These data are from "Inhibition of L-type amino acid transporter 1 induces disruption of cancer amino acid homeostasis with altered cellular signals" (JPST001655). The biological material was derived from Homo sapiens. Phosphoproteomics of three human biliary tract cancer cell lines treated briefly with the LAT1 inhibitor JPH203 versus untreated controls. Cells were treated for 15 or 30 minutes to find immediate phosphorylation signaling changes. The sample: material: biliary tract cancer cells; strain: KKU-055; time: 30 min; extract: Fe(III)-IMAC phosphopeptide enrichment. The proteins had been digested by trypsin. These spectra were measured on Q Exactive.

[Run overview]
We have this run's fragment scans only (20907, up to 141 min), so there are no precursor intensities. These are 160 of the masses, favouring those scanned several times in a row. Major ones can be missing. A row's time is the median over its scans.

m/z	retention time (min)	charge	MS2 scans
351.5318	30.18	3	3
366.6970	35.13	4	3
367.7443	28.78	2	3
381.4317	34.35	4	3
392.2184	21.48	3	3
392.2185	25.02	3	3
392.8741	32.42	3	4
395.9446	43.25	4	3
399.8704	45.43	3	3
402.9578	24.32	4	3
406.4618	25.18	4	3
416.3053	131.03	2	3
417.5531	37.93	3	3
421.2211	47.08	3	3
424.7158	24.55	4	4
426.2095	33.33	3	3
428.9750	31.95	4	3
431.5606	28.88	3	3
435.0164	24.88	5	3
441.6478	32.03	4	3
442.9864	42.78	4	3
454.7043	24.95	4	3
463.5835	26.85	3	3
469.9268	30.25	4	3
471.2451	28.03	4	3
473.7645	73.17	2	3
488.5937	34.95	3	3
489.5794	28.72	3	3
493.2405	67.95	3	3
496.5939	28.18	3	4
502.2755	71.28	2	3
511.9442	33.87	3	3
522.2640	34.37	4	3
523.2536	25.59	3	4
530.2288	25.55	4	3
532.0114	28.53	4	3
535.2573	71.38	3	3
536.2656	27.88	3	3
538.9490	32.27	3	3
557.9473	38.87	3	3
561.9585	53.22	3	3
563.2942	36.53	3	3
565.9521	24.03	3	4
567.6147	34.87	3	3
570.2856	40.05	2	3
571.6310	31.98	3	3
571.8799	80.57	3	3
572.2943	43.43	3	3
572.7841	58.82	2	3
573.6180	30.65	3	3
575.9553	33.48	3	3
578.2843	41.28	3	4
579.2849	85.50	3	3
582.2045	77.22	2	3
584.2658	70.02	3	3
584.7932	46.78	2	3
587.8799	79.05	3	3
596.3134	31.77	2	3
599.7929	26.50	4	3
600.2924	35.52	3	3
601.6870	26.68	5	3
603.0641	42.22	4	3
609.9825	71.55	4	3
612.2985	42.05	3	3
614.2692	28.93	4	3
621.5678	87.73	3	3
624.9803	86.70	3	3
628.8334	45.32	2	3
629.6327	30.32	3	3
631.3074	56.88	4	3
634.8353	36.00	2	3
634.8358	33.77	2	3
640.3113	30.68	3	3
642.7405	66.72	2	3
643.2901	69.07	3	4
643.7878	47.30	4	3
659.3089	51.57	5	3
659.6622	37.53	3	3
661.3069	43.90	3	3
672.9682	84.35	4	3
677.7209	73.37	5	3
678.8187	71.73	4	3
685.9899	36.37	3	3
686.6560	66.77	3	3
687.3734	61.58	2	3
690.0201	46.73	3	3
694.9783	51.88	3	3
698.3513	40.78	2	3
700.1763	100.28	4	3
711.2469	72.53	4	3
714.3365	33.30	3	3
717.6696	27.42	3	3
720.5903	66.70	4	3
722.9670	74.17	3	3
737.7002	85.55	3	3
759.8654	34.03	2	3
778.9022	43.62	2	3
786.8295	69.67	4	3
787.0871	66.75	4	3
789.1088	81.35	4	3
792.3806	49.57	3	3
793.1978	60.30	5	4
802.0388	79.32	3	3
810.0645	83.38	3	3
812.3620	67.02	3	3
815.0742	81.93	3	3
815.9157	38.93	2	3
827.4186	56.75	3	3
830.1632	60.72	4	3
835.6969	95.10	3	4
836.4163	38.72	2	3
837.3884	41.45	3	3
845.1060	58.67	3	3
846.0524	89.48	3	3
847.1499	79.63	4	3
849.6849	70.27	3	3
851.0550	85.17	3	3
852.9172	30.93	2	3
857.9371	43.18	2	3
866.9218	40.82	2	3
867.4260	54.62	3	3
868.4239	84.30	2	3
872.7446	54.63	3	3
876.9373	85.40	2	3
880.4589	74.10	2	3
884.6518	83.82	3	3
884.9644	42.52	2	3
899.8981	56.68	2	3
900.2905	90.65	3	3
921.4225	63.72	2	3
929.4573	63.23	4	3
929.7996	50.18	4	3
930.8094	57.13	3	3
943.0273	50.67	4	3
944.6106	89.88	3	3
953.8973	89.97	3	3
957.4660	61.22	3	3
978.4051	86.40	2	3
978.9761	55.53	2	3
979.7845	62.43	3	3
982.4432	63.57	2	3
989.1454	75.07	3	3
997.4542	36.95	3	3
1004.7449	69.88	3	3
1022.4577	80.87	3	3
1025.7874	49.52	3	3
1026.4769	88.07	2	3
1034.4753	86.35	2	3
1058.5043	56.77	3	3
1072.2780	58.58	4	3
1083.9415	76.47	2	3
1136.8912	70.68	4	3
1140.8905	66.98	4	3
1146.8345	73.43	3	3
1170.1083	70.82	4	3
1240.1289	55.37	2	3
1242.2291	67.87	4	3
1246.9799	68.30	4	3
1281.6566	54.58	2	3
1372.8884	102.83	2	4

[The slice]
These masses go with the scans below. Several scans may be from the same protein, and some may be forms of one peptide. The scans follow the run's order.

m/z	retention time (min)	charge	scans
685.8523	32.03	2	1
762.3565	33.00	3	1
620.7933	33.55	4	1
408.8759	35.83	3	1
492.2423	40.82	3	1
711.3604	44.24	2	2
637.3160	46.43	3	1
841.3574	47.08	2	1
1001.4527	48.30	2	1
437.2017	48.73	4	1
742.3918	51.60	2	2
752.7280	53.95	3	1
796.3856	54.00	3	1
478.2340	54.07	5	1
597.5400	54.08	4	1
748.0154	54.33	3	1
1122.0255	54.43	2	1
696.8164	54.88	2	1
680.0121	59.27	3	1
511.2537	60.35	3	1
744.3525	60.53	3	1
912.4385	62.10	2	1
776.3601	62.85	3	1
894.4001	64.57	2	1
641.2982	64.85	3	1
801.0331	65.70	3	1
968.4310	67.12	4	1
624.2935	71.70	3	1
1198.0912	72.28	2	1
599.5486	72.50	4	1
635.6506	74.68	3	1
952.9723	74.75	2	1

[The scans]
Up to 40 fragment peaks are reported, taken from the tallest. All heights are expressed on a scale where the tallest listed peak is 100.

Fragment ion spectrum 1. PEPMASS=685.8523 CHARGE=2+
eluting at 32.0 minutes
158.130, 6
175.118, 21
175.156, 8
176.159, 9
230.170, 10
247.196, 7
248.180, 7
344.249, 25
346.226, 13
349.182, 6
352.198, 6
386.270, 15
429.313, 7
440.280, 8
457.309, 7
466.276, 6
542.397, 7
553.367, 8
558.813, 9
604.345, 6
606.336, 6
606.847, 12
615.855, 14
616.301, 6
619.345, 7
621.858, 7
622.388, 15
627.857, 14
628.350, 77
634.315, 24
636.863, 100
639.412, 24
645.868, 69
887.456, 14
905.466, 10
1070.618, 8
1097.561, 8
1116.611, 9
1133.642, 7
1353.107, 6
Best candidate: [TMT6plex]-RAIS[Phospho]PTSSSR (98%)
From: Protein unc-13 homolog B (UNC13B, O14795)
Explained peaks:
- y1+, 175.118
- tag ion, 230.170
- y3+, 349.182
- b1+, 386.270
- a2+, 429.313
- b2-NH3+, 440.280
- b2+, 457.309
- a3+, 542.397
- b3-NH3+, 553.367
- y6-H2O+, 616.301
- y6+, 634.315
- precursor-H3PO4++, 636.863
- b4-H3PO4+, 639.412
- y9-H3PO4+, 887.456

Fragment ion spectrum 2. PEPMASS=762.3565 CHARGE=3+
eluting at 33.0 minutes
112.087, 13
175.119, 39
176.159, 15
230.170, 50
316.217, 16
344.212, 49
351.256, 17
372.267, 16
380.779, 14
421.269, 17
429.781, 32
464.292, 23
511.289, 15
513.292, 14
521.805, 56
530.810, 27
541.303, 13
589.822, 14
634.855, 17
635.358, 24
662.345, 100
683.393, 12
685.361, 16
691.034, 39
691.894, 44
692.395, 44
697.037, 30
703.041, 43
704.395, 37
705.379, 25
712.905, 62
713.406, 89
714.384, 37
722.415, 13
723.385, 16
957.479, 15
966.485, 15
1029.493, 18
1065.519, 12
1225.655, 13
Best candidate: [TMT6plex]-K[TMT6plex]RDS[Phospho]DAGSST[Phospho]PTTSTR (50%) or [TMT6plex]-K[TMT6plex]RDS[Phospho]DAGSS[Phospho]TPTTSTR (20%) or [TMT6plex]-K[TMT6plex]RDS[Phospho]DAGS[Phospho]STPTTSTR (15%) or something unlisted (15%)
Localization is not certain.
From: SWI/SNF-related matrix-associated actin-dependent regulator of chromatin subfamily A member 4 (SMARCA4, P51532)
Explained peaks, taking the likeliest candidate:
- imm(R-NH3), 112.087
- y1+, 175.119
- tag ion, 230.170
- b2++, 372.267
- b3-NH3++, 421.269
- b3++, 429.781
- b4-H3PO4++, 464.292
- b5-H3PO4++, 521.805
- y6+, 662.345

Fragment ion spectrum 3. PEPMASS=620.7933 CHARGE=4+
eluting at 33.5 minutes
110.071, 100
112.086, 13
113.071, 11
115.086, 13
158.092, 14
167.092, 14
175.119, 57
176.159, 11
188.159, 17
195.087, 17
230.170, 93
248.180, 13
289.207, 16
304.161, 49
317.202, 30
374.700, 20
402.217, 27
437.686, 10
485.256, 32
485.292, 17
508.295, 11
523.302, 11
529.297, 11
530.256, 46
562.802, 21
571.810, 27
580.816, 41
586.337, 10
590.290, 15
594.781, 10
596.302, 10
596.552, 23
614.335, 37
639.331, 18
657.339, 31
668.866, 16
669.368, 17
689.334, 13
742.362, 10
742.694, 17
Best candidate: [TMT6plex]-SPAEC[Carbamidomethyl]REEHSK[TMT6plex]T[Phospho]PEER (85%) or [TMT6plex]-SPAEC[Carbamidomethyl]REEHS[Phospho]K[TMT6plex]TPEER (10%)
Localization is not certain.
From: 182 kDa tankyrase-1-binding protein (TNKS1BP1, Q9C0C2)
Explained peaks, taking the likeliest candidate:
- imm(H), 110.071
- imm(R-NH3), 112.086
- y1-NH3+, 158.092
- y1+, 175.119
- tag ion, 230.170
- a1+, 289.207
- y2+, 304.161
- b1+, 317.202
- b3+, 485.292
- y7-H3PO4++, 529.297
- y4+, 530.256
- a4+, 586.337
- b8++, 594.781
- precursor-H3PO4++++, 596.302
- precursor-H3PO4++++ isotope, 596.552
- b4+, 614.335

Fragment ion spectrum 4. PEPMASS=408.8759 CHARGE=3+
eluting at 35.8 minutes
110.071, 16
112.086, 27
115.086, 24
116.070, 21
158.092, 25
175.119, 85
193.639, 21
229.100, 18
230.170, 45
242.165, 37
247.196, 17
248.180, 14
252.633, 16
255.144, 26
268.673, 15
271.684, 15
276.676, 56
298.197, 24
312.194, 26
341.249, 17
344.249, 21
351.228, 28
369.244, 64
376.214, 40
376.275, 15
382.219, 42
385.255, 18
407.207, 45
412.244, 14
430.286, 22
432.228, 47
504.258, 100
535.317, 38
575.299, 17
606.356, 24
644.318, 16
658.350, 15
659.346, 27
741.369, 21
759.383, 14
Best candidate: [TMT6plex]-RPS[Phospho]APMTR (99%)
From: Tubulin polyglutamylase complex subunit 1 (TPGS1, Q6ZTW0)
Explained peaks:
- imm(R-NH3), 112.086
- y1-NH3+, 158.092
- y1+, 175.119
- b1++, 193.639
- int PM, 229.100
- tag ion, 230.170
- b2++, 242.165
- y4++, 252.633
- b3-H3PO4++, 276.676
- b4-H3PO4++, 312.194
- precursor-H3PO4+++, 376.214
- y3+, 407.207
- y4+, 504.258
- y5+, 575.299
- y6-H3PO4+, 644.318
- y7-H3PO4+, 741.369

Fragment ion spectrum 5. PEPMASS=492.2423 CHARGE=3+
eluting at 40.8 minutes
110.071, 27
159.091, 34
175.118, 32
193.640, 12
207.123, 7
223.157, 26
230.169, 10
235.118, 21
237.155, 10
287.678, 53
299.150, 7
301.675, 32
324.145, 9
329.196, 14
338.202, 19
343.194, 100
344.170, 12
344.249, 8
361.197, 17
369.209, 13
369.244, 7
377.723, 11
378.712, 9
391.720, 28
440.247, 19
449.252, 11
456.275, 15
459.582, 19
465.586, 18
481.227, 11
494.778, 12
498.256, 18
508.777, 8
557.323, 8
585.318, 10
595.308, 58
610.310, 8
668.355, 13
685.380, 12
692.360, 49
Best candidate: [TMT6plex]-RSET[Phospho]PPHWR (99%)
From: Peptidyl-prolyl cis-trans isomerase G (PPIG, Q13427)
Explained peaks:
- imm(H), 110.071
- imm(W), 159.091
- y1+, 175.118
- b1++, 193.640
- int PH-CO, 207.123
- tag ion, 230.169
- int PH, 235.118
- b2++, 237.155
- b3++, 301.675
- int HW, 324.145
- b4-H3PO4++, 343.194
- y2-NH3+, 344.170
- y2+, 361.197
- b5-H3PO4++, 391.720
- b6-H3PO4++, 440.247
- b2-NH3+, 456.275
- precursor-H3PO4+++, 459.582
- y3-NH3+, 481.227
- y3+, 498.256
- b7-H3PO4++, 508.777
- b3-NH3+, 585.318
- y4+, 595.308
- b4-H3PO4+, 685.380
- y5+, 692.360

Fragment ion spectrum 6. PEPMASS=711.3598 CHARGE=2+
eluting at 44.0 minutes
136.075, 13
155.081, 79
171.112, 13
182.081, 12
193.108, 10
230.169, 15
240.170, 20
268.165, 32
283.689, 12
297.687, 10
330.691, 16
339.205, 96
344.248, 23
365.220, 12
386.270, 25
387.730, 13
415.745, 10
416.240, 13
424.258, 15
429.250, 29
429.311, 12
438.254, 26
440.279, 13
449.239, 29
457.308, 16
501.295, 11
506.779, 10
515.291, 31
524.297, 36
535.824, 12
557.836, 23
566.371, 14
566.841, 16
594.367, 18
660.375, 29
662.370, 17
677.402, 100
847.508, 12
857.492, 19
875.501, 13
Best candidate: [TMT6plex]-RAHT[Phospho]PTPGIY (99%)
From: Transformer-2 protein homolog alpha (TRA2A, Q13595)
Explained peaks:
- imm(Y), 136.075
- y1+, 182.081
- tag ion, 230.169
- int PGI, 268.165
- b1+, 386.270
- b5-H3PO4++, 387.730
- a2+, 429.311
- b6-H3PO4++, 438.254
- b2-NH3+, 440.279
- y4+, 449.239
- b2+, 457.308
- b8-H3PO4++, 515.291
- a3+, 566.371
- b3+, 594.367
- precursor-H3PO4++, 662.370
- b4-H3PO4+, 677.402
- b6-H3PO4+, 875.501

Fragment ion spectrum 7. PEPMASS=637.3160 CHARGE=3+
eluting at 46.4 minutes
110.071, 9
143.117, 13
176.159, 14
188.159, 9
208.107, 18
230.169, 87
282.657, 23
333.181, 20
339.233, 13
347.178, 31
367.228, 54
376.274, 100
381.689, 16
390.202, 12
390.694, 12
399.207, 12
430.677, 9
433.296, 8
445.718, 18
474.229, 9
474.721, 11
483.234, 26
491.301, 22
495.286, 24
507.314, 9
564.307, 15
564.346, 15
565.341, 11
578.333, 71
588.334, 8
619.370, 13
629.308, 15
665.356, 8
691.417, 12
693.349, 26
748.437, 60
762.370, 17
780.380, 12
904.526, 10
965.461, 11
Best candidate: [TMT6plex]-HQS[Phospho]ESQGVGLSDK[TMT6plex] (98%)
From: Breast cancer type 1 susceptibility protein (BRCA1, P38398)
Explained peaks:
- imm(H), 110.071
- tag ion, 230.169
- b3-H3PO4++, 282.657
- a1+, 339.233
- b4-H3PO4++, 347.178
- b1+, 367.228
- y1+, 376.274
- b5-H3PO4++, 390.694
- b5-H2O++, 430.677
- b7-H3PO4++, 483.234
- y2+, 491.301
- b2+, 495.286
- b3-H3PO4+, 564.307
- y3+, 578.333
- y4+, 691.417
- b4-H3PO4+, 693.349
- y5+, 748.437
- b5-H3PO4+, 780.380
- y7+, 904.526
- b7-H3PO4+, 965.461

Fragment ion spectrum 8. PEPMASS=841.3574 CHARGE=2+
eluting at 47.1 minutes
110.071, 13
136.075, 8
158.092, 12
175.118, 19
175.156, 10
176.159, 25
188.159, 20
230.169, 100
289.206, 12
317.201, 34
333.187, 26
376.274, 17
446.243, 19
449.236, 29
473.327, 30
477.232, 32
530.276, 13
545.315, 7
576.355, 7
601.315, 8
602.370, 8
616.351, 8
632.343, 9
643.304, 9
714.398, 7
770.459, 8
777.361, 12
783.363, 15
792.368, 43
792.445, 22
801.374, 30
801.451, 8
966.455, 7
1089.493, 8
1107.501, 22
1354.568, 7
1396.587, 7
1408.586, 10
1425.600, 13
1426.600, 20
Best candidate: [TMT6plex]-SC[Carbamidomethyl]PSFSASS[Phospho]EGTR (40%) or [TMT6plex]-SC[Carbamidomethyl]PSFSAS[Phospho]SEGTR (30%) or [TMT6plex]-SC[Carbamidomethyl]PS[Phospho]FSASSEGTR (10%) or [TMT6plex]-SC[Carbamidomethyl]PSFS[Phospho]ASSEGTR (5%)
Localization is not certain.
From: Deoxycytidine kinase (DCK, P27707)
Explained peaks, taking the likeliest candidate:
- y1-NH3+, 158.092
- y1+, 175.118
- tag ion, 230.169
- a1+, 289.206
- b1+, 317.201
- y3+, 333.187
- a2+, 449.236
- b2+, 477.232
- b4-H2O+, 643.304
- precursor-H3PO4++, 792.368
- b7+, 966.455
- y11-H3PO4+, 1107.501

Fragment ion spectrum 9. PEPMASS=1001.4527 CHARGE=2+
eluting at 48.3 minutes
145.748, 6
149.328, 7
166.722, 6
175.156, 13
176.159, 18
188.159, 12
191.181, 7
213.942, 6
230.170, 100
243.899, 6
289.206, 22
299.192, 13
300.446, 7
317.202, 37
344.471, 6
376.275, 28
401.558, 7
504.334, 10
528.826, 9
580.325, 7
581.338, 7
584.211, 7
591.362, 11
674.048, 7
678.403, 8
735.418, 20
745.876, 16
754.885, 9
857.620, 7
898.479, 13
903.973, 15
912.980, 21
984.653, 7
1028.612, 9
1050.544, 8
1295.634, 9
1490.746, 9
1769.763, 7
Best candidate: [TMT6plex]-SPPS[Phospho]TGS[Phospho]TYGSSQK[TMT6plex] (25%) or [TMT6plex]-SPPS[Phospho]T[Phospho]GSTYGSSQK[TMT6plex] (20%) or [TMT6plex]-SPPS[Phospho]TGST[Phospho]YGSSQK[TMT6plex] (20%) or [TMT6plex]-SPPST[Phospho]GS[Phospho]TYGSSQK[TMT6plex] (5%) or something unlisted (30%)
Localization is not certain.
From: Thyroid hormone receptor-associated protein 3 (THRAP3, Q9Y2W1), if the peptide is right
Explained peaks, taking the likeliest candidate:
- tag ion, 230.170
- a1+, 289.206
- b1+, 317.202
- y1+, 376.275
- y2+, 504.334
- b4-H3PO4+, 580.325
- y3+, 591.362
- y4+, 678.403
- y5+, 735.418
- y6+, 898.479

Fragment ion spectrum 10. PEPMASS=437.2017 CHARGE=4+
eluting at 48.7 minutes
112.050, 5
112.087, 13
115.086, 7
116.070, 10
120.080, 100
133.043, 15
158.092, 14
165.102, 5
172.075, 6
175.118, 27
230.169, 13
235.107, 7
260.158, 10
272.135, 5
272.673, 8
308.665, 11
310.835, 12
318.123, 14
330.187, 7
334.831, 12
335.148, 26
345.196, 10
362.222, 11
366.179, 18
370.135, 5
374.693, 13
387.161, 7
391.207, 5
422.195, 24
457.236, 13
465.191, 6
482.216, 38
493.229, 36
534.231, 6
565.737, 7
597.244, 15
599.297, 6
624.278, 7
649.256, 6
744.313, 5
Best candidate: [TMT6plex]-DRDDRDFDFC[Carbamidomethyl]R (99%)
From: SR-related and CTD-associated factor 8 (SCAF8, Q9UPN6)
Explained peaks:
- imm(R-NH3), 112.087
- imm(F), 120.080
- imm(C(cam)), 133.043
- y1-NH3+, 158.092
- y1+, 175.118
- tag ion, 230.169
- int RD, 272.135
- b3++, 308.665
- y2-NH3+, 318.123
- b6+++, 334.831
- y2+, 335.148
- b1+, 345.196
- b4++, 366.179
- int RDD, 387.161
- b8+++, 422.195
- y3-NH3+, 465.191
- y3+, 482.216
- b6-NH3++, 493.229
- int DRDF, 534.231
- y8++, 565.737
- y4+, 597.244
- b3-NH3+, 599.297
- b8-NH3++, 624.278
- y5+, 744.313

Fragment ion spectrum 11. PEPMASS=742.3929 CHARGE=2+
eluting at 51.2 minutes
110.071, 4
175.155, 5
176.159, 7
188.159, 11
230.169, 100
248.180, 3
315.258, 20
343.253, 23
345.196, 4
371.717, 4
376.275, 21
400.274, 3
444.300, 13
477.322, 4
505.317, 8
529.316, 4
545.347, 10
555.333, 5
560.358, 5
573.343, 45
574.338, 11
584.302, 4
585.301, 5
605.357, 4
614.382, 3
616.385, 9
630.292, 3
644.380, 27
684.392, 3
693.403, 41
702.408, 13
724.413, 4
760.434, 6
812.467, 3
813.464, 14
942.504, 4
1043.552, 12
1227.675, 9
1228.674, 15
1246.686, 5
Best candidate: [TMT6plex]-ITEAPAS[Phospho]EK[TMT6plex] (99%)
From: High mobility group nucleosome-binding domain-containing protein 5 (HMGN5, P82970)
Explained peaks:
- tag ion, 230.169
- a1+, 315.258
- b1+, 343.253
- y5-H3PO4++, 371.717
- y1+, 376.275
- b2+, 444.300
- y2+, 505.317
- a3+, 545.347
- b3-H2O+, 555.333
- b3+, 573.343
- y3-H3PO4+, 574.338
- a4+, 616.385
- b4+, 644.380
- precursor-H3PO4++, 693.403
- b6+, 812.467
- y6-H3PO4+, 813.464
- y7-H3PO4+, 942.504
- y8-H3PO4+, 1043.552

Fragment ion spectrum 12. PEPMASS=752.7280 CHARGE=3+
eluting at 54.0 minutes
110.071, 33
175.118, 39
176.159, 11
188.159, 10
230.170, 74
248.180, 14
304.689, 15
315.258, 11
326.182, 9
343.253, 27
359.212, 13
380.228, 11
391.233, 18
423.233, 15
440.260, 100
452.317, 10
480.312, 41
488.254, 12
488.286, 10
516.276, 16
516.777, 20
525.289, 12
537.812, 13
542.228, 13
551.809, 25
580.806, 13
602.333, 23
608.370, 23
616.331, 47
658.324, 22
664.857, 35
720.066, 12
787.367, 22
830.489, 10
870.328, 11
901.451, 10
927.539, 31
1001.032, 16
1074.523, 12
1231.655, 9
Best candidate: [TMT6plex]-EEAGK[TMT6plex]EEPPPLT[Phospho]PPAR (90%)
From: 182 kDa tankyrase-1-binding protein (TNKS1BP1, Q9C0C2)
Explained peaks:
- y1+, 175.118
- tag ion, 230.170
- y3-NH3+, 326.182
- b1+, 359.212
- y4-NH3+, 423.233
- y4+, 440.260
- b2+, 488.254
- b6++, 551.809
- b7++, 616.331
- b8++, 664.857
- precursor-H3PO4+++, 720.066
- y8-H3PO4+, 830.489
- y9-H3PO4+, 927.539
- b7+, 1231.655

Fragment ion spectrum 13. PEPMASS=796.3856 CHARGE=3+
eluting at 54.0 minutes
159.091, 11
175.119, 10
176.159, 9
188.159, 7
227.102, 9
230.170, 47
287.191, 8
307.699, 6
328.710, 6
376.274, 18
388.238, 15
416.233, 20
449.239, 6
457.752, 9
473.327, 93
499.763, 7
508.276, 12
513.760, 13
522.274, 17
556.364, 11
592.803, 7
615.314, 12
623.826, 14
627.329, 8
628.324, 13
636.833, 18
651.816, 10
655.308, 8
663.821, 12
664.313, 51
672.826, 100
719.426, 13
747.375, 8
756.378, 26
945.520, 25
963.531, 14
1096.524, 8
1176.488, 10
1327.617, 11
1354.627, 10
Best candidate: [TMT6plex]-RNREEEWDPEYT[Phospho]PK[TMT6plex] (99%)
From: Thyroid hormone receptor-associated protein 3 (THRAP3, Q9Y2W1)
Explained peaks:
- imm(W), 159.091
- int PE, 227.102
- tag ion, 230.170
- b3++, 328.710
- y1+, 376.274
- b5-NH3++, 449.239
- b5++, 457.752
- y2+, 473.327
- b6-NH3++, 513.760
- b6++, 522.274
- y3-H3PO4+, 556.364
- b7++, 615.314
- b8-H2O++, 663.821
- b8-NH3++, 664.313
- b8++, 672.826
- y4-H3PO4+, 719.426
- y6-H3PO4+, 945.520
- b8-NH3+, 1327.617

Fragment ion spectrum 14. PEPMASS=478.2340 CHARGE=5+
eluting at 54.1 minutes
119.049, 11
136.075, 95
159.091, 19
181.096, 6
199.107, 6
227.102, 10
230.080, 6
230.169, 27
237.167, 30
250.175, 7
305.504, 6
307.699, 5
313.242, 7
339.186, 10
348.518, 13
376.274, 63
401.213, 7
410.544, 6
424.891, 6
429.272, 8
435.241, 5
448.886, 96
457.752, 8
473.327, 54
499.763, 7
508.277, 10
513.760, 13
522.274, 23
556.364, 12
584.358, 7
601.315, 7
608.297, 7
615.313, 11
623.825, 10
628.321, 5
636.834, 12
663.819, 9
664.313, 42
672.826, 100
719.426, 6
The same neutral mass as scan 13, in a different charge state and at about the same time. The peaks in common include scan 13's b5++, b6++, b7++, b8++, y1+ and y2+.
Best candidate: [TMT6plex]-RNREEEWDPEYT[Phospho]PK[TMT6plex] (99%)
From: Thyroid hormone receptor-associated protein 3 (THRAP3, Q9Y2W1)
Explained peaks:
- imm(Y), 136.075
- imm(W), 159.091
- int PE-CO, 199.107
- int PE, 227.102
- tag ion, 230.169
- y2++, 237.167
- b5+++, 305.504
- b6+++, 348.518
- y1+, 376.274
- b7+++, 410.544
- b8+++, 448.886
- b5++, 457.752
- y2+, 473.327
- b6-NH3++, 513.760
- b6++, 522.274
- y3-H3PO4+, 556.364
- b7++, 615.313
- b8-H2O++, 663.819
- b8-NH3++, 664.313
- b8++, 672.826
- y4-H3PO4+, 719.426

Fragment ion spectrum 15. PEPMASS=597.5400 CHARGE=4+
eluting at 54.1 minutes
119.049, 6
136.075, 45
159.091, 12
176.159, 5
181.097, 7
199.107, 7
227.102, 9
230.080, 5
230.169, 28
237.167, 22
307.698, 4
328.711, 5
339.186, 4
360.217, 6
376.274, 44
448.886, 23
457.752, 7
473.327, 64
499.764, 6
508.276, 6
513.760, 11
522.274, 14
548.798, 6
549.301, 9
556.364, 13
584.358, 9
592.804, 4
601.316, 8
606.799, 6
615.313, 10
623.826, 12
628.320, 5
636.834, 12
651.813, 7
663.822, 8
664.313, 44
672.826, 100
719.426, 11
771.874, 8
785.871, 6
Same neutral mass as scan 14, in a different charge state and at about the same time. Shared peaks include that scan's b5++, b6++, b7++, b8++, b8+++, y1+, y2+ and y2++.
Best candidate: [TMT6plex]-RNREEEWDPEYT[Phospho]PK[TMT6plex] (99%)
From: Thyroid hormone receptor-associated protein 3 (THRAP3, Q9Y2W1)
Explained peaks:
- imm(Y), 136.075
- imm(W), 159.091
- int PE-CO, 199.107
- int PE, 227.102
- tag ion, 230.169
- y2++, 237.167
- b3++, 328.711
- y4-H3PO4++, 360.217
- y1+, 376.274
- b8+++, 448.886
- b5++, 457.752
- y2+, 473.327
- b6-NH3++, 513.760
- b6++, 522.274
- y3-H3PO4+, 556.364
- b7-NH3++, 606.799
- b7++, 615.313
- b8-H2O++, 663.822
- b8-NH3++, 664.313
- b8++, 672.826
- y4-H3PO4+, 719.426
- b10++, 785.871

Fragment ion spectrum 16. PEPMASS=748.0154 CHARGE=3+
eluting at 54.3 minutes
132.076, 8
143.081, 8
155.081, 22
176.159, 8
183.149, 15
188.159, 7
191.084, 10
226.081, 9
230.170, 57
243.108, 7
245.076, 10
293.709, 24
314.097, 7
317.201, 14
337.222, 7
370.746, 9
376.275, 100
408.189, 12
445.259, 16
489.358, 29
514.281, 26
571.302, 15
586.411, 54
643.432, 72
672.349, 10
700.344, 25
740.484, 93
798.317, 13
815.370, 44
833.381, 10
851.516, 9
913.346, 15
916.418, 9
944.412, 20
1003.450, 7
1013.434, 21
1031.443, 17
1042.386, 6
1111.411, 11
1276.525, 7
Best candidate: [TMT6plex]-SQS[Phospho]GEDESMNQPGPIK[TMT6plex] (90%)
From: Peroxisomal ATPase PEX1 (PEX1, O43933)
Explained peaks:
- int PG, 155.081
- tag ion, 230.170
- int NQ, 243.108
- int ED, 245.076
- y3++, 293.709
- b1+, 317.201
- y5++, 370.746
- y1+, 376.275
- b2+, 445.259
- y2+, 489.358
- b3-H3PO4+, 514.281
- b4-H3PO4+, 571.302
- y3+, 586.411
- y4+, 643.432
- b5-H3PO4+, 700.344
- y5+, 740.484
- b5+, 798.317
- b6-H3PO4+, 815.370
- y6-NH3+, 851.516
- b6+, 913.346
- b7-H3PO4+, 944.412
- b8-H3PO4+, 1031.443
- b7+, 1042.386
- b8-H2O+, 1111.411
- b10-H3PO4+, 1276.525

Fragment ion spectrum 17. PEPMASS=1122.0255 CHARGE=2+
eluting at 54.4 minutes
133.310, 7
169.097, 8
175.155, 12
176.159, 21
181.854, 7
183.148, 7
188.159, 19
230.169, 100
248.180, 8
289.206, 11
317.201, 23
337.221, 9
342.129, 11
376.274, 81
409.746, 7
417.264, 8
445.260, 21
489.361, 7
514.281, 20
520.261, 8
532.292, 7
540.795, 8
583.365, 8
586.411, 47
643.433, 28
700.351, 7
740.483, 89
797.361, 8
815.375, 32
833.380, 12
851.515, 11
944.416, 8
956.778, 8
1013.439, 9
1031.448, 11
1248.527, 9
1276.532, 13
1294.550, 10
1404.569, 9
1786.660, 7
Best candidate: [TMT6plex]-SQSGEDES[Phospho]MNQPGPIK[TMT6plex] at M+1 (55%) or [TMT6plex]-SQS[Phospho]GEDESMNQPGPIK[TMT6plex] at M+1 (40%)
Localization is not certain.
From: Peroxisomal ATPase PEX1 (PEX1, O43933)
Explained peaks, taking the likeliest candidate:
- tag ion, 230.169
- a1+, 289.206
- b1+, 317.201
- y1+, 376.274
- a2+, 417.264
- b2+, 445.260
- y2+, 489.361
- b3-H2O+, 514.281
- b3+, 532.292
- y3+, 586.411
- y4+, 643.433
- b5-H2O+, 700.351
- y5+, 740.483
- b6-H2O+, 815.375
- b6+, 833.380
- y6-NH3+, 851.515
- b7-H2O+, 944.416
- b8-H3PO4+, 1031.448
- b10-H3PO4+, 1276.532

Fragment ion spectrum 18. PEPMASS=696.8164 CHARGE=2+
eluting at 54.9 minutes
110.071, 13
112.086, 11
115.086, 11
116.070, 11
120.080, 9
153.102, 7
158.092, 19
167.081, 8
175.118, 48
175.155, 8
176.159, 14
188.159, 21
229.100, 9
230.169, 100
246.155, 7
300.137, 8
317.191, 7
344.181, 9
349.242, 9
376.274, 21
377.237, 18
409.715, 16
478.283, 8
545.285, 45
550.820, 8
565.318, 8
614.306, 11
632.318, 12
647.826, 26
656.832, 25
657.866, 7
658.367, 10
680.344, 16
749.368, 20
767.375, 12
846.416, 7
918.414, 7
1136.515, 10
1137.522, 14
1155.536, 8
Best candidate: [TMT6plex]-FTSDS[Phospho]PMAAR at M+1 (99%)
From: Smoothelin (SMTN, P53814)
Explained peaks:
- imm(R-NH3), 112.086
- imm(F), 120.080
- y1-NH3+, 158.092
- y1+, 175.118
- tag ion, 230.169
- y2+, 246.155
- int PMA, 300.137
- y3+, 317.191
- a1+, 349.242
- b1+, 377.237
- b2+, 478.283
- y5+, 545.285
- b3+, 565.318
- y6-H3PO4+, 614.306
- b4+, 680.344
- b5-H3PO4+, 749.368
- b6-H3PO4+, 846.416

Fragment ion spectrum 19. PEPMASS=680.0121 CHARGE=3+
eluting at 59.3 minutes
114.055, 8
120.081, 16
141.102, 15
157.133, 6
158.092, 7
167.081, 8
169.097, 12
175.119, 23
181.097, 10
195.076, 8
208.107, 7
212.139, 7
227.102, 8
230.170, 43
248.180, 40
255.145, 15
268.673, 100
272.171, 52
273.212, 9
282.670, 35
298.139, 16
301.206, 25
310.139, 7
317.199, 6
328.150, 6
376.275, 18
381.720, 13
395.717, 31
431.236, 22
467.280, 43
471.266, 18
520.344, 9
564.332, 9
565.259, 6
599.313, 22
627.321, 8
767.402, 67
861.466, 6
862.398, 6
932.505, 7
Best candidate: [TMT6plex]-APS[Phospho]PPEAALQPAPTEPR (99%)
From: Protein kintoun (DNAAF2, Q9NVR5)
Explained peaks:
- y1-NH3+, 158.092
- y1+, 175.119
- tag ion, 230.170
- y2-NH3+, 255.145
- y2+, 272.171
- a1+, 273.212
- int PEA, 298.139
- b1+, 301.206
- int PTE-H2O, 310.139
- int PTE, 328.150
- b3-H3PO4+, 467.280
- b4-H3PO4+, 564.332
- b3+, 565.259
- y5+, 599.313
- y7+, 767.402
- b7-H3PO4+, 861.466
- b8-H3PO4+, 932.505

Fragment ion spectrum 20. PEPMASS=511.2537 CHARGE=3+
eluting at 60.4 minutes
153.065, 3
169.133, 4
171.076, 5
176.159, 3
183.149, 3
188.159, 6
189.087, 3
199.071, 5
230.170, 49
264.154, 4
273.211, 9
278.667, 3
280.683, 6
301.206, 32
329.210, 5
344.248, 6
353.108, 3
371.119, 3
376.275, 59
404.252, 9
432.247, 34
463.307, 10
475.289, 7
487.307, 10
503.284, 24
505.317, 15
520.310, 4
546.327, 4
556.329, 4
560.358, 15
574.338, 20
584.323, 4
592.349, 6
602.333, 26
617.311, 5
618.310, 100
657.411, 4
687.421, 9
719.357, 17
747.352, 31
Best candidate: [TMT6plex]-AMADELS[Phospho]EK[TMT6plex] (99%)
From: Caveolin-1 (CAV1, Q03135)
Explained peaks:
- tag ion, 230.170
- a1+, 273.211
- b1+, 301.206
- y1+, 376.275
- a2+, 404.252
- b2+, 432.247
- a3+, 475.289
- y2-H2O+, 487.307
- b3+, 503.284
- y2+, 505.317
- y3-H3PO4+, 574.338
- b4+, 618.310
- y4-H3PO4+, 687.421
- a5+, 719.357
- b5+, 747.352

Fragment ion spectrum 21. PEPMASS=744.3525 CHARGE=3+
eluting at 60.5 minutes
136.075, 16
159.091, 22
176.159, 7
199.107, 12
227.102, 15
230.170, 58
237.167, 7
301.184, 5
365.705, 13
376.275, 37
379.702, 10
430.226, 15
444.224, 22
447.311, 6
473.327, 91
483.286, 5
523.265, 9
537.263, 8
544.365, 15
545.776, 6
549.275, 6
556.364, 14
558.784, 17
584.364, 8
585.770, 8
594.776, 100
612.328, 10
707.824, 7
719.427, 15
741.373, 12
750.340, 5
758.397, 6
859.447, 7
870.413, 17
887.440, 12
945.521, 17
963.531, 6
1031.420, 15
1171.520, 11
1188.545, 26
Relative to scan 15, this peptide measures about 156.10 Da lighter. Shared peaks include that scan's y1+, y2+ and y2++. Moved by the same mass, divided by the ion's charge: scan 15's b5++ to 379.702 (b4++ here), b6++ to 444.224 (b5++ here), b7++ to 537.263 (b6++ here), b8++ to 594.776 (b7++ here), b10++ to 707.824 (b9++ here).
Best candidate: [TMT6plex]-NREEEWDPEYT[Phospho]PK[TMT6plex] (99%)
From: Thyroid hormone receptor-associated protein 3 (THRAP3, Q9Y2W1)
Explained peaks:
- imm(Y), 136.075
- imm(W), 159.091
- int PE-CO, 199.107
- int PE, 227.102
- tag ion, 230.170
- y2++, 237.167
- y1+, 376.275
- b4++, 379.702
- b5++, 444.224
- y2+, 473.327
- b2-NH3+, 483.286
- b6++, 537.263
- y3-H3PO4+, 556.364
- b7-H2O++, 585.770
- b7++, 594.776
- b3-NH3+, 612.328
- b9++, 707.824
- y4-H3PO4+, 719.427
- b4-NH3+, 741.373
- b4+, 758.397
- a5+, 859.447
- b5-NH3+, 870.413
- b5+, 887.440
- y6-H3PO4+, 945.521
- b7-NH3+, 1171.520
- b7+, 1188.545

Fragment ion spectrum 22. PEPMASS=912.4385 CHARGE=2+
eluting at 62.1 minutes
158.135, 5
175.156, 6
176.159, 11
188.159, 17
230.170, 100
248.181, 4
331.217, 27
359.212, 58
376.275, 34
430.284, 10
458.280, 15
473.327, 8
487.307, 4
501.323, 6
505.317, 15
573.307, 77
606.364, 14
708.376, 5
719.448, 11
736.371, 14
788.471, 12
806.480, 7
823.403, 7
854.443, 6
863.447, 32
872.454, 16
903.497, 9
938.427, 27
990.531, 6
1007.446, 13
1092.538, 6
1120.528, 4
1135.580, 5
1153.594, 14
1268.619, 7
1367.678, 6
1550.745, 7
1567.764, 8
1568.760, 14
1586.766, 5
Best candidate: [TMT6plex]-EVDYSDS[Phospho]LTEK[TMT6plex] (99%)
From: SWI/SNF-related matrix-associated actin-dependent regulator of chromatin subfamily A member 4 (SMARCA4, P51532)
Explained peaks:
- tag ion, 230.170
- a1+, 331.217
- b1+, 359.212
- y1+, 376.275
- a2+, 430.284
- b2+, 458.280
- y2-H2O+, 487.307
- y2+, 505.317
- b3+, 573.307
- y3+, 606.364
- a4+, 708.376
- y4+, 719.448
- b4+, 736.371
- y5-H3PO4+, 788.471
- b5+, 823.403
- precursor-H3PO4++, 863.447
- y6-H3PO4+, 903.497
- b6+, 938.427
- y7-H3PO4+, 990.531
- b7-H3PO4+, 1007.446
- b8-H3PO4+, 1120.528
- y8-H3PO4+, 1153.594
- y9-H3PO4+, 1268.619
- y10-H3PO4+, 1367.678

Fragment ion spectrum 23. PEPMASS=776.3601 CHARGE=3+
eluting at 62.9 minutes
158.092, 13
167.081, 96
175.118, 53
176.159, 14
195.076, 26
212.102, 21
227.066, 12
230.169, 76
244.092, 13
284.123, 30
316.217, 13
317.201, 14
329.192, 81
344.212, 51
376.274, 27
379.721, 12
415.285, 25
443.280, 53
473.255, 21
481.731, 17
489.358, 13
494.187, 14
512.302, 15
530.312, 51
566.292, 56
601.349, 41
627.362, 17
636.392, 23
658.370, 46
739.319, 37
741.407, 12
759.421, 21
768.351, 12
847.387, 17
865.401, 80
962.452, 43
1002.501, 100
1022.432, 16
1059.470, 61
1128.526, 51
Best candidate: [TMT6plex]-NVSAGTQDVPS[Phospho]PPSDYVER (99%)
From: Occludin (OCLN, Q16625)
Explained peaks:
- y1-NH3+, 158.092
- y1+, 175.118
- tag ion, 230.169
- int QD, 244.092
- a1+, 316.217
- b1+, 344.212
- a2+, 415.285
- b2+, 443.280
- y8++, 481.731
- b3-H2O+, 512.302
- b3+, 530.312
- y4+, 566.292
- b4+, 601.349
- b5+, 658.370
- b6-H2O+, 741.407
- b6+, 759.421
- y6+, 768.351
- y7-H2O+, 847.387
- y7+, 865.401
- y8+, 962.452
- b8+, 1002.501
- y10-H3PO4+, 1128.526

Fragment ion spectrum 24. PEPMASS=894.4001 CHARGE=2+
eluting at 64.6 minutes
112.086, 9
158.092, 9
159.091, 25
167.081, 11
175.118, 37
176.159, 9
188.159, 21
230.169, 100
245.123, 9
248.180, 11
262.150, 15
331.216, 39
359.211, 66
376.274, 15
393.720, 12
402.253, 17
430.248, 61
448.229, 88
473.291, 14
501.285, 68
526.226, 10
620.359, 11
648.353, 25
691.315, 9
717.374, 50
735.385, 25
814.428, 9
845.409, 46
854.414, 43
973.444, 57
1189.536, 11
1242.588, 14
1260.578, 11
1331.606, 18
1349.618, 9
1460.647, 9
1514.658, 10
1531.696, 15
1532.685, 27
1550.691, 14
Best candidate: [TMT6plex]-EAAFS[Phospho]PGQQDWSR (99%)
From: 182 kDa tankyrase-1-binding protein (TNKS1BP1, Q9C0C2)
Explained peaks:
- imm(R-NH3), 112.086
- y1-NH3+, 158.092
- imm(W), 159.091
- y1+, 175.118
- tag ion, 230.169
- y2-NH3+, 245.123
- y2+, 262.150
- a1+, 331.216
- b1+, 359.211
- a2+, 402.253
- b2+, 430.248
- y3+, 448.229
- a3+, 473.291
- b3+, 501.285
- int PGQQD, 526.226
- a4+, 620.359
- b4+, 648.353
- y5+, 691.315
- b5-H3PO4+, 717.374
- b6-H3PO4+, 814.428
- precursor-H3PO4++, 845.409
- y8+, 973.444
- y10-H3PO4+, 1189.536
- b10-H3PO4+, 1242.588
- y11-H3PO4+, 1260.578
- y12-H3PO4+, 1331.606

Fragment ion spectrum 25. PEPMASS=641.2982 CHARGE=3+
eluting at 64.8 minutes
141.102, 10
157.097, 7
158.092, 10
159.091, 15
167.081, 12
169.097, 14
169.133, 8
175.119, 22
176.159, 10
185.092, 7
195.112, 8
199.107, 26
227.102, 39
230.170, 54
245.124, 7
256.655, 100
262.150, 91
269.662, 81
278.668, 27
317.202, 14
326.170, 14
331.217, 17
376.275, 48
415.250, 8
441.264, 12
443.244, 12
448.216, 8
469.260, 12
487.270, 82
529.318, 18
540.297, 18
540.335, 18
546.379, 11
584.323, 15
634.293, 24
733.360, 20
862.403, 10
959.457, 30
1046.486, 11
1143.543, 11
Best candidate: [TMT6plex]-STS[Phospho]PPPSPEVWADSR (85%) or [TMT6plex]-ST[Phospho]SPPPSPEVWADSR (15%)
Localization is not certain.
From: Dematin (DMTN, Q08495)
Explained peaks, taking the likeliest candidate:
- y1-NH3+, 158.092
- imm(W), 159.091
- y1+, 175.119
- tag ion, 230.170
- y2-NH3+, 245.124
- y2+, 262.150
- b1+, 317.202
- int PEV, 326.170
- y4+, 448.216
- b3-H3PO4+, 487.270
- b4-H3PO4+, 584.323
- y5+, 634.293
- y6+, 733.360
- y7+, 862.403
- y8+, 959.457
- y9+, 1046.486
- y10+, 1143.543

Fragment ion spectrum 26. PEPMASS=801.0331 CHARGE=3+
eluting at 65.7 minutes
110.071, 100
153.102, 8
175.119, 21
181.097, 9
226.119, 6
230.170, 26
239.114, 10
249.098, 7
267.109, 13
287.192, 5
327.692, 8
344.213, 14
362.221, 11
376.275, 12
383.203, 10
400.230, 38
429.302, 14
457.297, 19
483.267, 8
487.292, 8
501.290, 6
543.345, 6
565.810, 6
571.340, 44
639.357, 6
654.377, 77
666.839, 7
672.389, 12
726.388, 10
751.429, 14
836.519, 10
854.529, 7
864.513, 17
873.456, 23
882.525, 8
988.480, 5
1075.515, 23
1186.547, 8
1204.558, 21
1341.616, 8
Best candidate: [TMT6plex]-GGLNT[Phospho]PLHESDFSGVT[Phospho]PQR (98%)
From: Cell division cycle 5-like protein (CDC5L, Q99459)
Explained peaks:
- imm(H), 110.071
- y1+, 175.119
- int PQ, 226.119
- tag ion, 230.170
- int HE-CO, 239.114
- int HE-H2O, 249.098
- int HE, 267.109
- b1+, 287.192
- b2+, 344.213
- y3-NH3+, 383.203
- y3+, 400.230
- a3+, 429.302
- b3+, 457.297
- y4-H3PO4+, 483.267
- b8-H3PO4++, 501.290
- a4+, 543.345
- b9-H3PO4++, 565.810
- b4+, 571.340
- y6-H3PO4+, 639.357
- b5-H3PO4+, 654.377
- b11-H3PO4++, 666.839
- y7-H3PO4+, 726.388
- b6-H3PO4+, 751.429
- b7-H3PO4+, 864.513
- y8-H3PO4+, 873.456
- y9-H3PO4+, 988.480
- y10-H3PO4+, 1075.515
- y11-H3PO4+, 1204.558
- y12-H3PO4+, 1341.616

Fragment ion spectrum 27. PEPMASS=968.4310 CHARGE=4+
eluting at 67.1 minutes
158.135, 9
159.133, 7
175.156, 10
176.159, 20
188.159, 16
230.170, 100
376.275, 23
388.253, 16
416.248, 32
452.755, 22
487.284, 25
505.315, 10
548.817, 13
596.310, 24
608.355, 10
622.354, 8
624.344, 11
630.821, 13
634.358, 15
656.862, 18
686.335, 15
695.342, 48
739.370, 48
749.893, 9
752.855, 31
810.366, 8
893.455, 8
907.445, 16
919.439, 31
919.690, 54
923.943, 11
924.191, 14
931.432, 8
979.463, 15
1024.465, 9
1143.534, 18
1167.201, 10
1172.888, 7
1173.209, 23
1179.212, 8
Best candidate: [TMT6plex]-WAHDK[TMT6plex]FS[Phospho]GEEGEIEDDES[Phospho]GTENREEK[TMT6plex] (85%) or [TMT6plex]-WAHDK[TMT6plex]FS[Phospho]GEEGEIEDDESGT[Phospho]ENREEK[TMT6plex] (15%)
Localization is not certain.
From: Thyroid hormone receptor-associated protein 3 (THRAP3, Q9Y2W1)
Explained peaks, taking the likeliest candidate:
- tag ion, 230.170
- y1+, 376.275
- a1+, 388.253
- b1+, 416.248
- y5++, 452.755
- b2+, 487.284
- y2+, 505.315
- b5++, 548.817
- y8++, 596.310
- b6++, 622.354
- b3+, 624.344
- y9-H3PO4++, 630.821
- y3+, 634.358
- b7-H3PO4++, 656.862
- y10-H3PO4++, 695.342
- b4+, 739.370
- b9-H3PO4++, 749.893
- y11-H3PO4++, 752.855
- y12-H3PO4++, 810.366
- b12-H3PO4++, 907.445
- y14-H3PO4++, 931.432
- y16-H3PO4++, 1024.465
- b16-H3PO4++, 1143.534

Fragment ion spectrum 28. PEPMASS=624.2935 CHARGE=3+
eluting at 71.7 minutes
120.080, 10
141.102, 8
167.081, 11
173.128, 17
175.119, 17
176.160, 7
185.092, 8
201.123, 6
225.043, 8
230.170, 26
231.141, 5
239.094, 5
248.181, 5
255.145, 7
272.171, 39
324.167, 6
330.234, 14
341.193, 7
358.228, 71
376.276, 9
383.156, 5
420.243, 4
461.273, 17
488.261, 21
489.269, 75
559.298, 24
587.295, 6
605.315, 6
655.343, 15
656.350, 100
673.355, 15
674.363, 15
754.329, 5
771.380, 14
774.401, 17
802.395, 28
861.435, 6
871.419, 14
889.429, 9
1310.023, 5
Best candidate: [TMT6plex]-QMPSESLDPAFS[Phospho]PR (99%)
From: BRISC complex subunit Abraxas 2 (ABRAXAS2, Q15018)
Explained peaks:
- imm(F), 120.080
- int PS-H2O, 167.081
- int SL-CO, 173.128
- y1+, 175.119
- int PS, 185.092
- int SL, 201.123
- tag ion, 230.170
- y2-NH3+, 255.145
- y2+, 272.171
- a1+, 330.234
- y3-H3PO4+, 341.193
- b1+, 358.228
- a2+, 461.273
- y4-H3PO4+, 488.261
- b2+, 489.269
- y5-H3PO4+, 559.298
- b4-H2O+, 655.343
- y6-H3PO4+, 656.350
- b4+, 673.355
- y6+, 754.329
- y7-H3PO4+, 771.380
- a5+, 774.401
- b5+, 802.395
- a6+, 861.435
- b6-H2O+, 871.419
- b6+, 889.429

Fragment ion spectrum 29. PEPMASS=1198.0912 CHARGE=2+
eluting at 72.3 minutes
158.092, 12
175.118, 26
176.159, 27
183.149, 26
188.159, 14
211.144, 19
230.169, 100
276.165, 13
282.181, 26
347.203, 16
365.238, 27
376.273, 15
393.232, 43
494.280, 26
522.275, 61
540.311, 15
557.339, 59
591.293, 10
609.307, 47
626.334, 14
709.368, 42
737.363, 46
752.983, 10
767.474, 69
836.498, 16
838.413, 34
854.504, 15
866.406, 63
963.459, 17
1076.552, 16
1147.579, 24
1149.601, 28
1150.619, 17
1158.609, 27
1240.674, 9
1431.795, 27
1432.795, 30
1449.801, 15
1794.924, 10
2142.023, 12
Best candidate: [TMT6plex]-YESQEPLAGQES[Phospho]PLPLATR (99%)
From: 182 kDa tankyrase-1-binding protein (TNKS1BP1, Q9C0C2)
Explained peaks:
- y1-NH3+, 158.092
- y1+, 175.118
- int PL-CO, 183.149
- int PL, 211.144
- tag ion, 230.169
- y2+, 276.165
- int PLA, 282.181
- y3+, 347.203
- a1+, 365.238
- b1+, 393.232
- a2+, 494.280
- b2+, 522.275
- y5-NH3+, 540.311
- y5+, 557.339
- b3-H2O+, 591.293
- b3+, 609.307
- a4+, 709.368
- b4+, 737.363
- y7+, 767.474
- y8-H3PO4+, 836.498
- a5+, 838.413
- b5+, 866.406
- b6+, 963.459
- b7+, 1076.552
- b8+, 1147.579
- y11-H3PO4+, 1150.619
- y14-H3PO4+, 1431.795
- y14-H3PO4+ isotope, 1432.795

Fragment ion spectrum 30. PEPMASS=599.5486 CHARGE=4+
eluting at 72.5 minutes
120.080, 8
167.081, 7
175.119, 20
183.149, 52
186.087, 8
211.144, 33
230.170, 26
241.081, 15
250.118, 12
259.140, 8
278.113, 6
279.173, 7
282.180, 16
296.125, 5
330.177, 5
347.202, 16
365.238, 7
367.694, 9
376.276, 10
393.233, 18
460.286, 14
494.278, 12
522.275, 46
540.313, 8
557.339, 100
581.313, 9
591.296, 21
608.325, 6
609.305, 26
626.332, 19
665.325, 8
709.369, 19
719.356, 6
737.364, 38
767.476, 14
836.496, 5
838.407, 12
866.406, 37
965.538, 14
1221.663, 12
The same neutral mass as scan 29, in a different charge state and at about the same time. The peaks in common include scan 29's b2+, b3+, b4+, b5+, y1+, y3+, y5+ and y7+.
Best candidate: [TMT6plex]-YESQEPLAGQES[Phospho]PLPLATR (99%)
From: 182 kDa tankyrase-1-binding protein (TNKS1BP1, Q9C0C2)
Explained peaks:
- y1+, 175.119
- int PL-CO, 183.149
- int GQ, 186.087
- int PL, 211.144
- tag ion, 230.170
- y2-NH3+, 259.140
- y5++, 279.173
- int PLA, 282.180
- y3-NH3+, 330.177
- y3+, 347.202
- a1+, 365.238
- b1+, 393.233
- y4+, 460.286
- a2+, 494.278
- b2+, 522.275
- y5-NH3+, 540.313
- y5+, 557.339
- a3+, 581.313
- b3-H2O+, 591.296
- b3+, 609.305
- a4+, 709.369
- b4-H2O+, 719.356
- b4+, 737.364
- y7+, 767.476
- y8-H3PO4+, 836.496
- a5+, 838.407
- b5+, 866.406
- y9-H3PO4+, 965.538
- y12-H3PO4+, 1221.663

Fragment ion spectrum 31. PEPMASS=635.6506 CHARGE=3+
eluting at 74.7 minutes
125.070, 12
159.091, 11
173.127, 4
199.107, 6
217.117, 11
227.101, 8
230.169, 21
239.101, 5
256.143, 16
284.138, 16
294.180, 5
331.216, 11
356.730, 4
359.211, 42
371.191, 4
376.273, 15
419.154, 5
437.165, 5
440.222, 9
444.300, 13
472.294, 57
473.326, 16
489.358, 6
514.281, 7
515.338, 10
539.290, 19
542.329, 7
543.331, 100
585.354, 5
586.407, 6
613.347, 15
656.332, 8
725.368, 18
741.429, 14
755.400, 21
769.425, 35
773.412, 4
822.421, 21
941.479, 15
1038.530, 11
Best candidate: [TMT6plex]-ELAPEPWVERAT[Phospho]PT (95%)
From: Protein HGH1 homolog (HGH1, Q9BTY7)
Explained peaks:
- imm(W), 159.091
- y2-H2O+, 199.107
- y2+, 217.117
- int PE, 227.101
- tag ion, 230.169
- int PW-CO, 256.143
- int PW, 284.138
- a1+, 331.216
- b1+, 359.211
- y4-H3PO4+, 371.191
- a2+, 444.300
- b2+, 472.294
- a3+, 515.338
- b3+, 543.331
- y6-H3PO4+, 656.332
- a5+, 741.429
- y7-H3PO4+, 755.400
- b5+, 769.425
- y8-H3PO4+, 941.479
- y9-H3PO4+, 1038.530

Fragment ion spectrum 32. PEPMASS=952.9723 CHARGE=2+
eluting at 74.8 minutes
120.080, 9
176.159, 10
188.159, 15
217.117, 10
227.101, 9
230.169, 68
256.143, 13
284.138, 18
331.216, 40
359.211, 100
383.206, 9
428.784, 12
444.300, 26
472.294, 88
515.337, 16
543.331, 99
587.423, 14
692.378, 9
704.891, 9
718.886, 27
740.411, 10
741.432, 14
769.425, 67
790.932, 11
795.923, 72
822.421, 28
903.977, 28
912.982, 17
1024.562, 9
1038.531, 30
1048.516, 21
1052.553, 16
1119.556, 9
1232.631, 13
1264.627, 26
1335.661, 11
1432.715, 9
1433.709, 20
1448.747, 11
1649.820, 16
Same neutral mass as scan 31, at another charge and at about the same time. Recurring here: scan 31's b1+, b2+, b3+, b5+ and y2+.
Best candidate: [TMT6plex]-ELAPEPWVERAT[Phospho]PT (99%)
From: Protein HGH1 homolog (HGH1, Q9BTY7)
Explained peaks:
- y2+, 217.117
- int PE, 227.101
- tag ion, 230.169
- int PW-CO, 256.143
- int PW, 284.138
- a1+, 331.216
- b1+, 359.211
- int PWV, 383.206
- a2+, 444.300
- b2+, 472.294
- a3+, 515.337
- b3+, 543.331
- b10++, 718.886
- a5+, 741.432
- b5+, 769.425
- b12-H3PO4++, 795.923
- precursor-H3PO4++, 903.977
- a7+, 1024.562
- y9-H3PO4+, 1038.531
- b7+, 1052.553
- y11-H3PO4+, 1264.627
- y12-H3PO4+, 1335.661
- y13-H3PO4+, 1448.747

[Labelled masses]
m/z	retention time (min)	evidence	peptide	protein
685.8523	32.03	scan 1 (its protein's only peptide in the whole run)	[TMT6plex]-RAIS[Phospho]PTSSSR	UNC13B (rests on one peptide)
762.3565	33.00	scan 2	[TMT6plex]-K[TMT6plex]RDS[Phospho]DAGSST[Phospho]PTTSTR (site uncertain)	SMARCA4
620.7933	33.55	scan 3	[TMT6plex]-SPAEC[Carbamidomethyl]REEHSK[TMT6plex]T[Phospho]PEER (site uncertain)	TNKS1BP1
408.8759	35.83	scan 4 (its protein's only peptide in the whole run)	[TMT6plex]-RPS[Phospho]APMTR	TPGS1 (rests on one peptide)
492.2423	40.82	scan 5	[TMT6plex]-RSET[Phospho]PPHWR	PPIG
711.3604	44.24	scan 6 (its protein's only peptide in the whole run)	[TMT6plex]-RAHT[Phospho]PTPGIY	TRA2A (rests on one peptide)
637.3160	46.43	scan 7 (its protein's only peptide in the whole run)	[TMT6plex]-HQS[Phospho]ESQGVGLSDK[TMT6plex]	BRCA1 (rests on one peptide)
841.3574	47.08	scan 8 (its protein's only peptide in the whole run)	[TMT6plex]-SC[Carbamidomethyl]PSFSASS[Phospho]EGTR (site uncertain)	DCK (rests on one peptide)
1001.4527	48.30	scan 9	[TMT6plex]-SPPS[Phospho]TGS[Phospho]TYGSSQK[TMT6plex] (only a guess)	THRAP3, if the peptide is right
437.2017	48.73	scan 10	[TMT6plex]-DRDDRDFDFC[Carbamidomethyl]R	SCAF8
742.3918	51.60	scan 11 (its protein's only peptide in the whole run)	[TMT6plex]-ITEAPAS[Phospho]EK[TMT6plex]	HMGN5 (rests on one peptide)
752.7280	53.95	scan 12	[TMT6plex]-EEAGK[TMT6plex]EEPPPLT[Phospho]PPAR	TNKS1BP1
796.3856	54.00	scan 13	[TMT6plex]-RNREEEWDPEYT[Phospho]PK[TMT6plex]	THRAP3
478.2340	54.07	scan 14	[TMT6plex]-RNREEEWDPEYT[Phospho]PK[TMT6plex]	THRAP3
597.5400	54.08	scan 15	[TMT6plex]-RNREEEWDPEYT[Phospho]PK[TMT6plex]	THRAP3
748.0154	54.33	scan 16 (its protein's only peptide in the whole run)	[TMT6plex]-SQS[Phospho]GEDESMNQPGPIK[TMT6plex]	PEX1 (rests on one peptide)
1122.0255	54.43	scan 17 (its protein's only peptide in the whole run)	[TMT6plex]-SQSGEDES[Phospho]MNQPGPIK[TMT6plex] at M+1 (site uncertain)	PEX1 (rests on one peptide)
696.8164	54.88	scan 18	[TMT6plex]-FTSDS[Phospho]PMAAR at M+1	SMTN
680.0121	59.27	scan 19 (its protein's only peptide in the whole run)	[TMT6plex]-APS[Phospho]PPEAALQPAPTEPR	DNAAF2 (rests on one peptide)
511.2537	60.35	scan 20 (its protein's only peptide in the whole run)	[TMT6plex]-AMADELS[Phospho]EK[TMT6plex]	CAV1 (rests on one peptide)
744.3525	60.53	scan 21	[TMT6plex]-NREEEWDPEYT[Phospho]PK[TMT6plex]	THRAP3
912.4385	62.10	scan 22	[TMT6plex]-EVDYSDS[Phospho]LTEK[TMT6plex]	SMARCA4
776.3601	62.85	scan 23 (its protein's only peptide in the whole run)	[TMT6plex]-NVSAGTQDVPS[Phospho]PPSDYVER	OCLN (rests on one peptide)
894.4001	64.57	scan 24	[TMT6plex]-EAAFS[Phospho]PGQQDWSR	TNKS1BP1
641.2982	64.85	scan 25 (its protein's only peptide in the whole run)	[TMT6plex]-STS[Phospho]PPPSPEVWADSR (site uncertain)	DMTN (rests on one peptide)
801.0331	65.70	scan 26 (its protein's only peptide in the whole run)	[TMT6plex]-GGLNT[Phospho]PLHESDFSGVT[Phospho]PQR	CDC5L (rests on one peptide)
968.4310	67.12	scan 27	[TMT6plex]-WAHDK[TMT6plex]FS[Phospho]GEEGEIEDDES[Phospho]GTENREEK[TMT6plex] (site uncertain)	THRAP3
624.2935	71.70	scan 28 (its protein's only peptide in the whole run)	[TMT6plex]-QMPSESLDPAFS[Phospho]PR	ABRAXAS2 (rests on one peptide)
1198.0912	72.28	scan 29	[TMT6plex]-YESQEPLAGQES[Phospho]PLPLATR	TNKS1BP1
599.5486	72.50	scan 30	[TMT6plex]-YESQEPLAGQES[Phospho]PLPLATR	TNKS1BP1
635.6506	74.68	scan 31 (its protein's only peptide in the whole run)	[TMT6plex]-ELAPEPWVERAT[Phospho]PT	HGH1 (rests on one peptide)
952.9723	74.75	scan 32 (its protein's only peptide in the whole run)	[TMT6plex]-ELAPEPWVERAT[Phospho]PT	HGH1 (rests on one peptide)

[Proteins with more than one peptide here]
- Scans 2 and 22: 2 peptides of SWI/SNF-related matrix-associated actin-dependent regulator of chromatin subfamily A member 4 (SMARCA4, P51532). These scans cover residues 1376-1386 and 1414-1429 of its 1647 residues.
- Scans 3, 12, 24, 29 and 30: 4 peptides of 182 kDa tankyrase-1-binding protein (TNKS1BP1, Q9C0C2). These scans cover residues 120-135, 228-243, 590-608 and 1099-1111 of its 1729 residues.
- Scans 13, 14, 15, 21 and 27: 3 peptides of Thyroid hormone receptor-associated protein 3 (THRAP3, Q9Y2W1). These scans cover residues 863-876 and 922-947 of its 955 residues. Scan 9 may belong here too.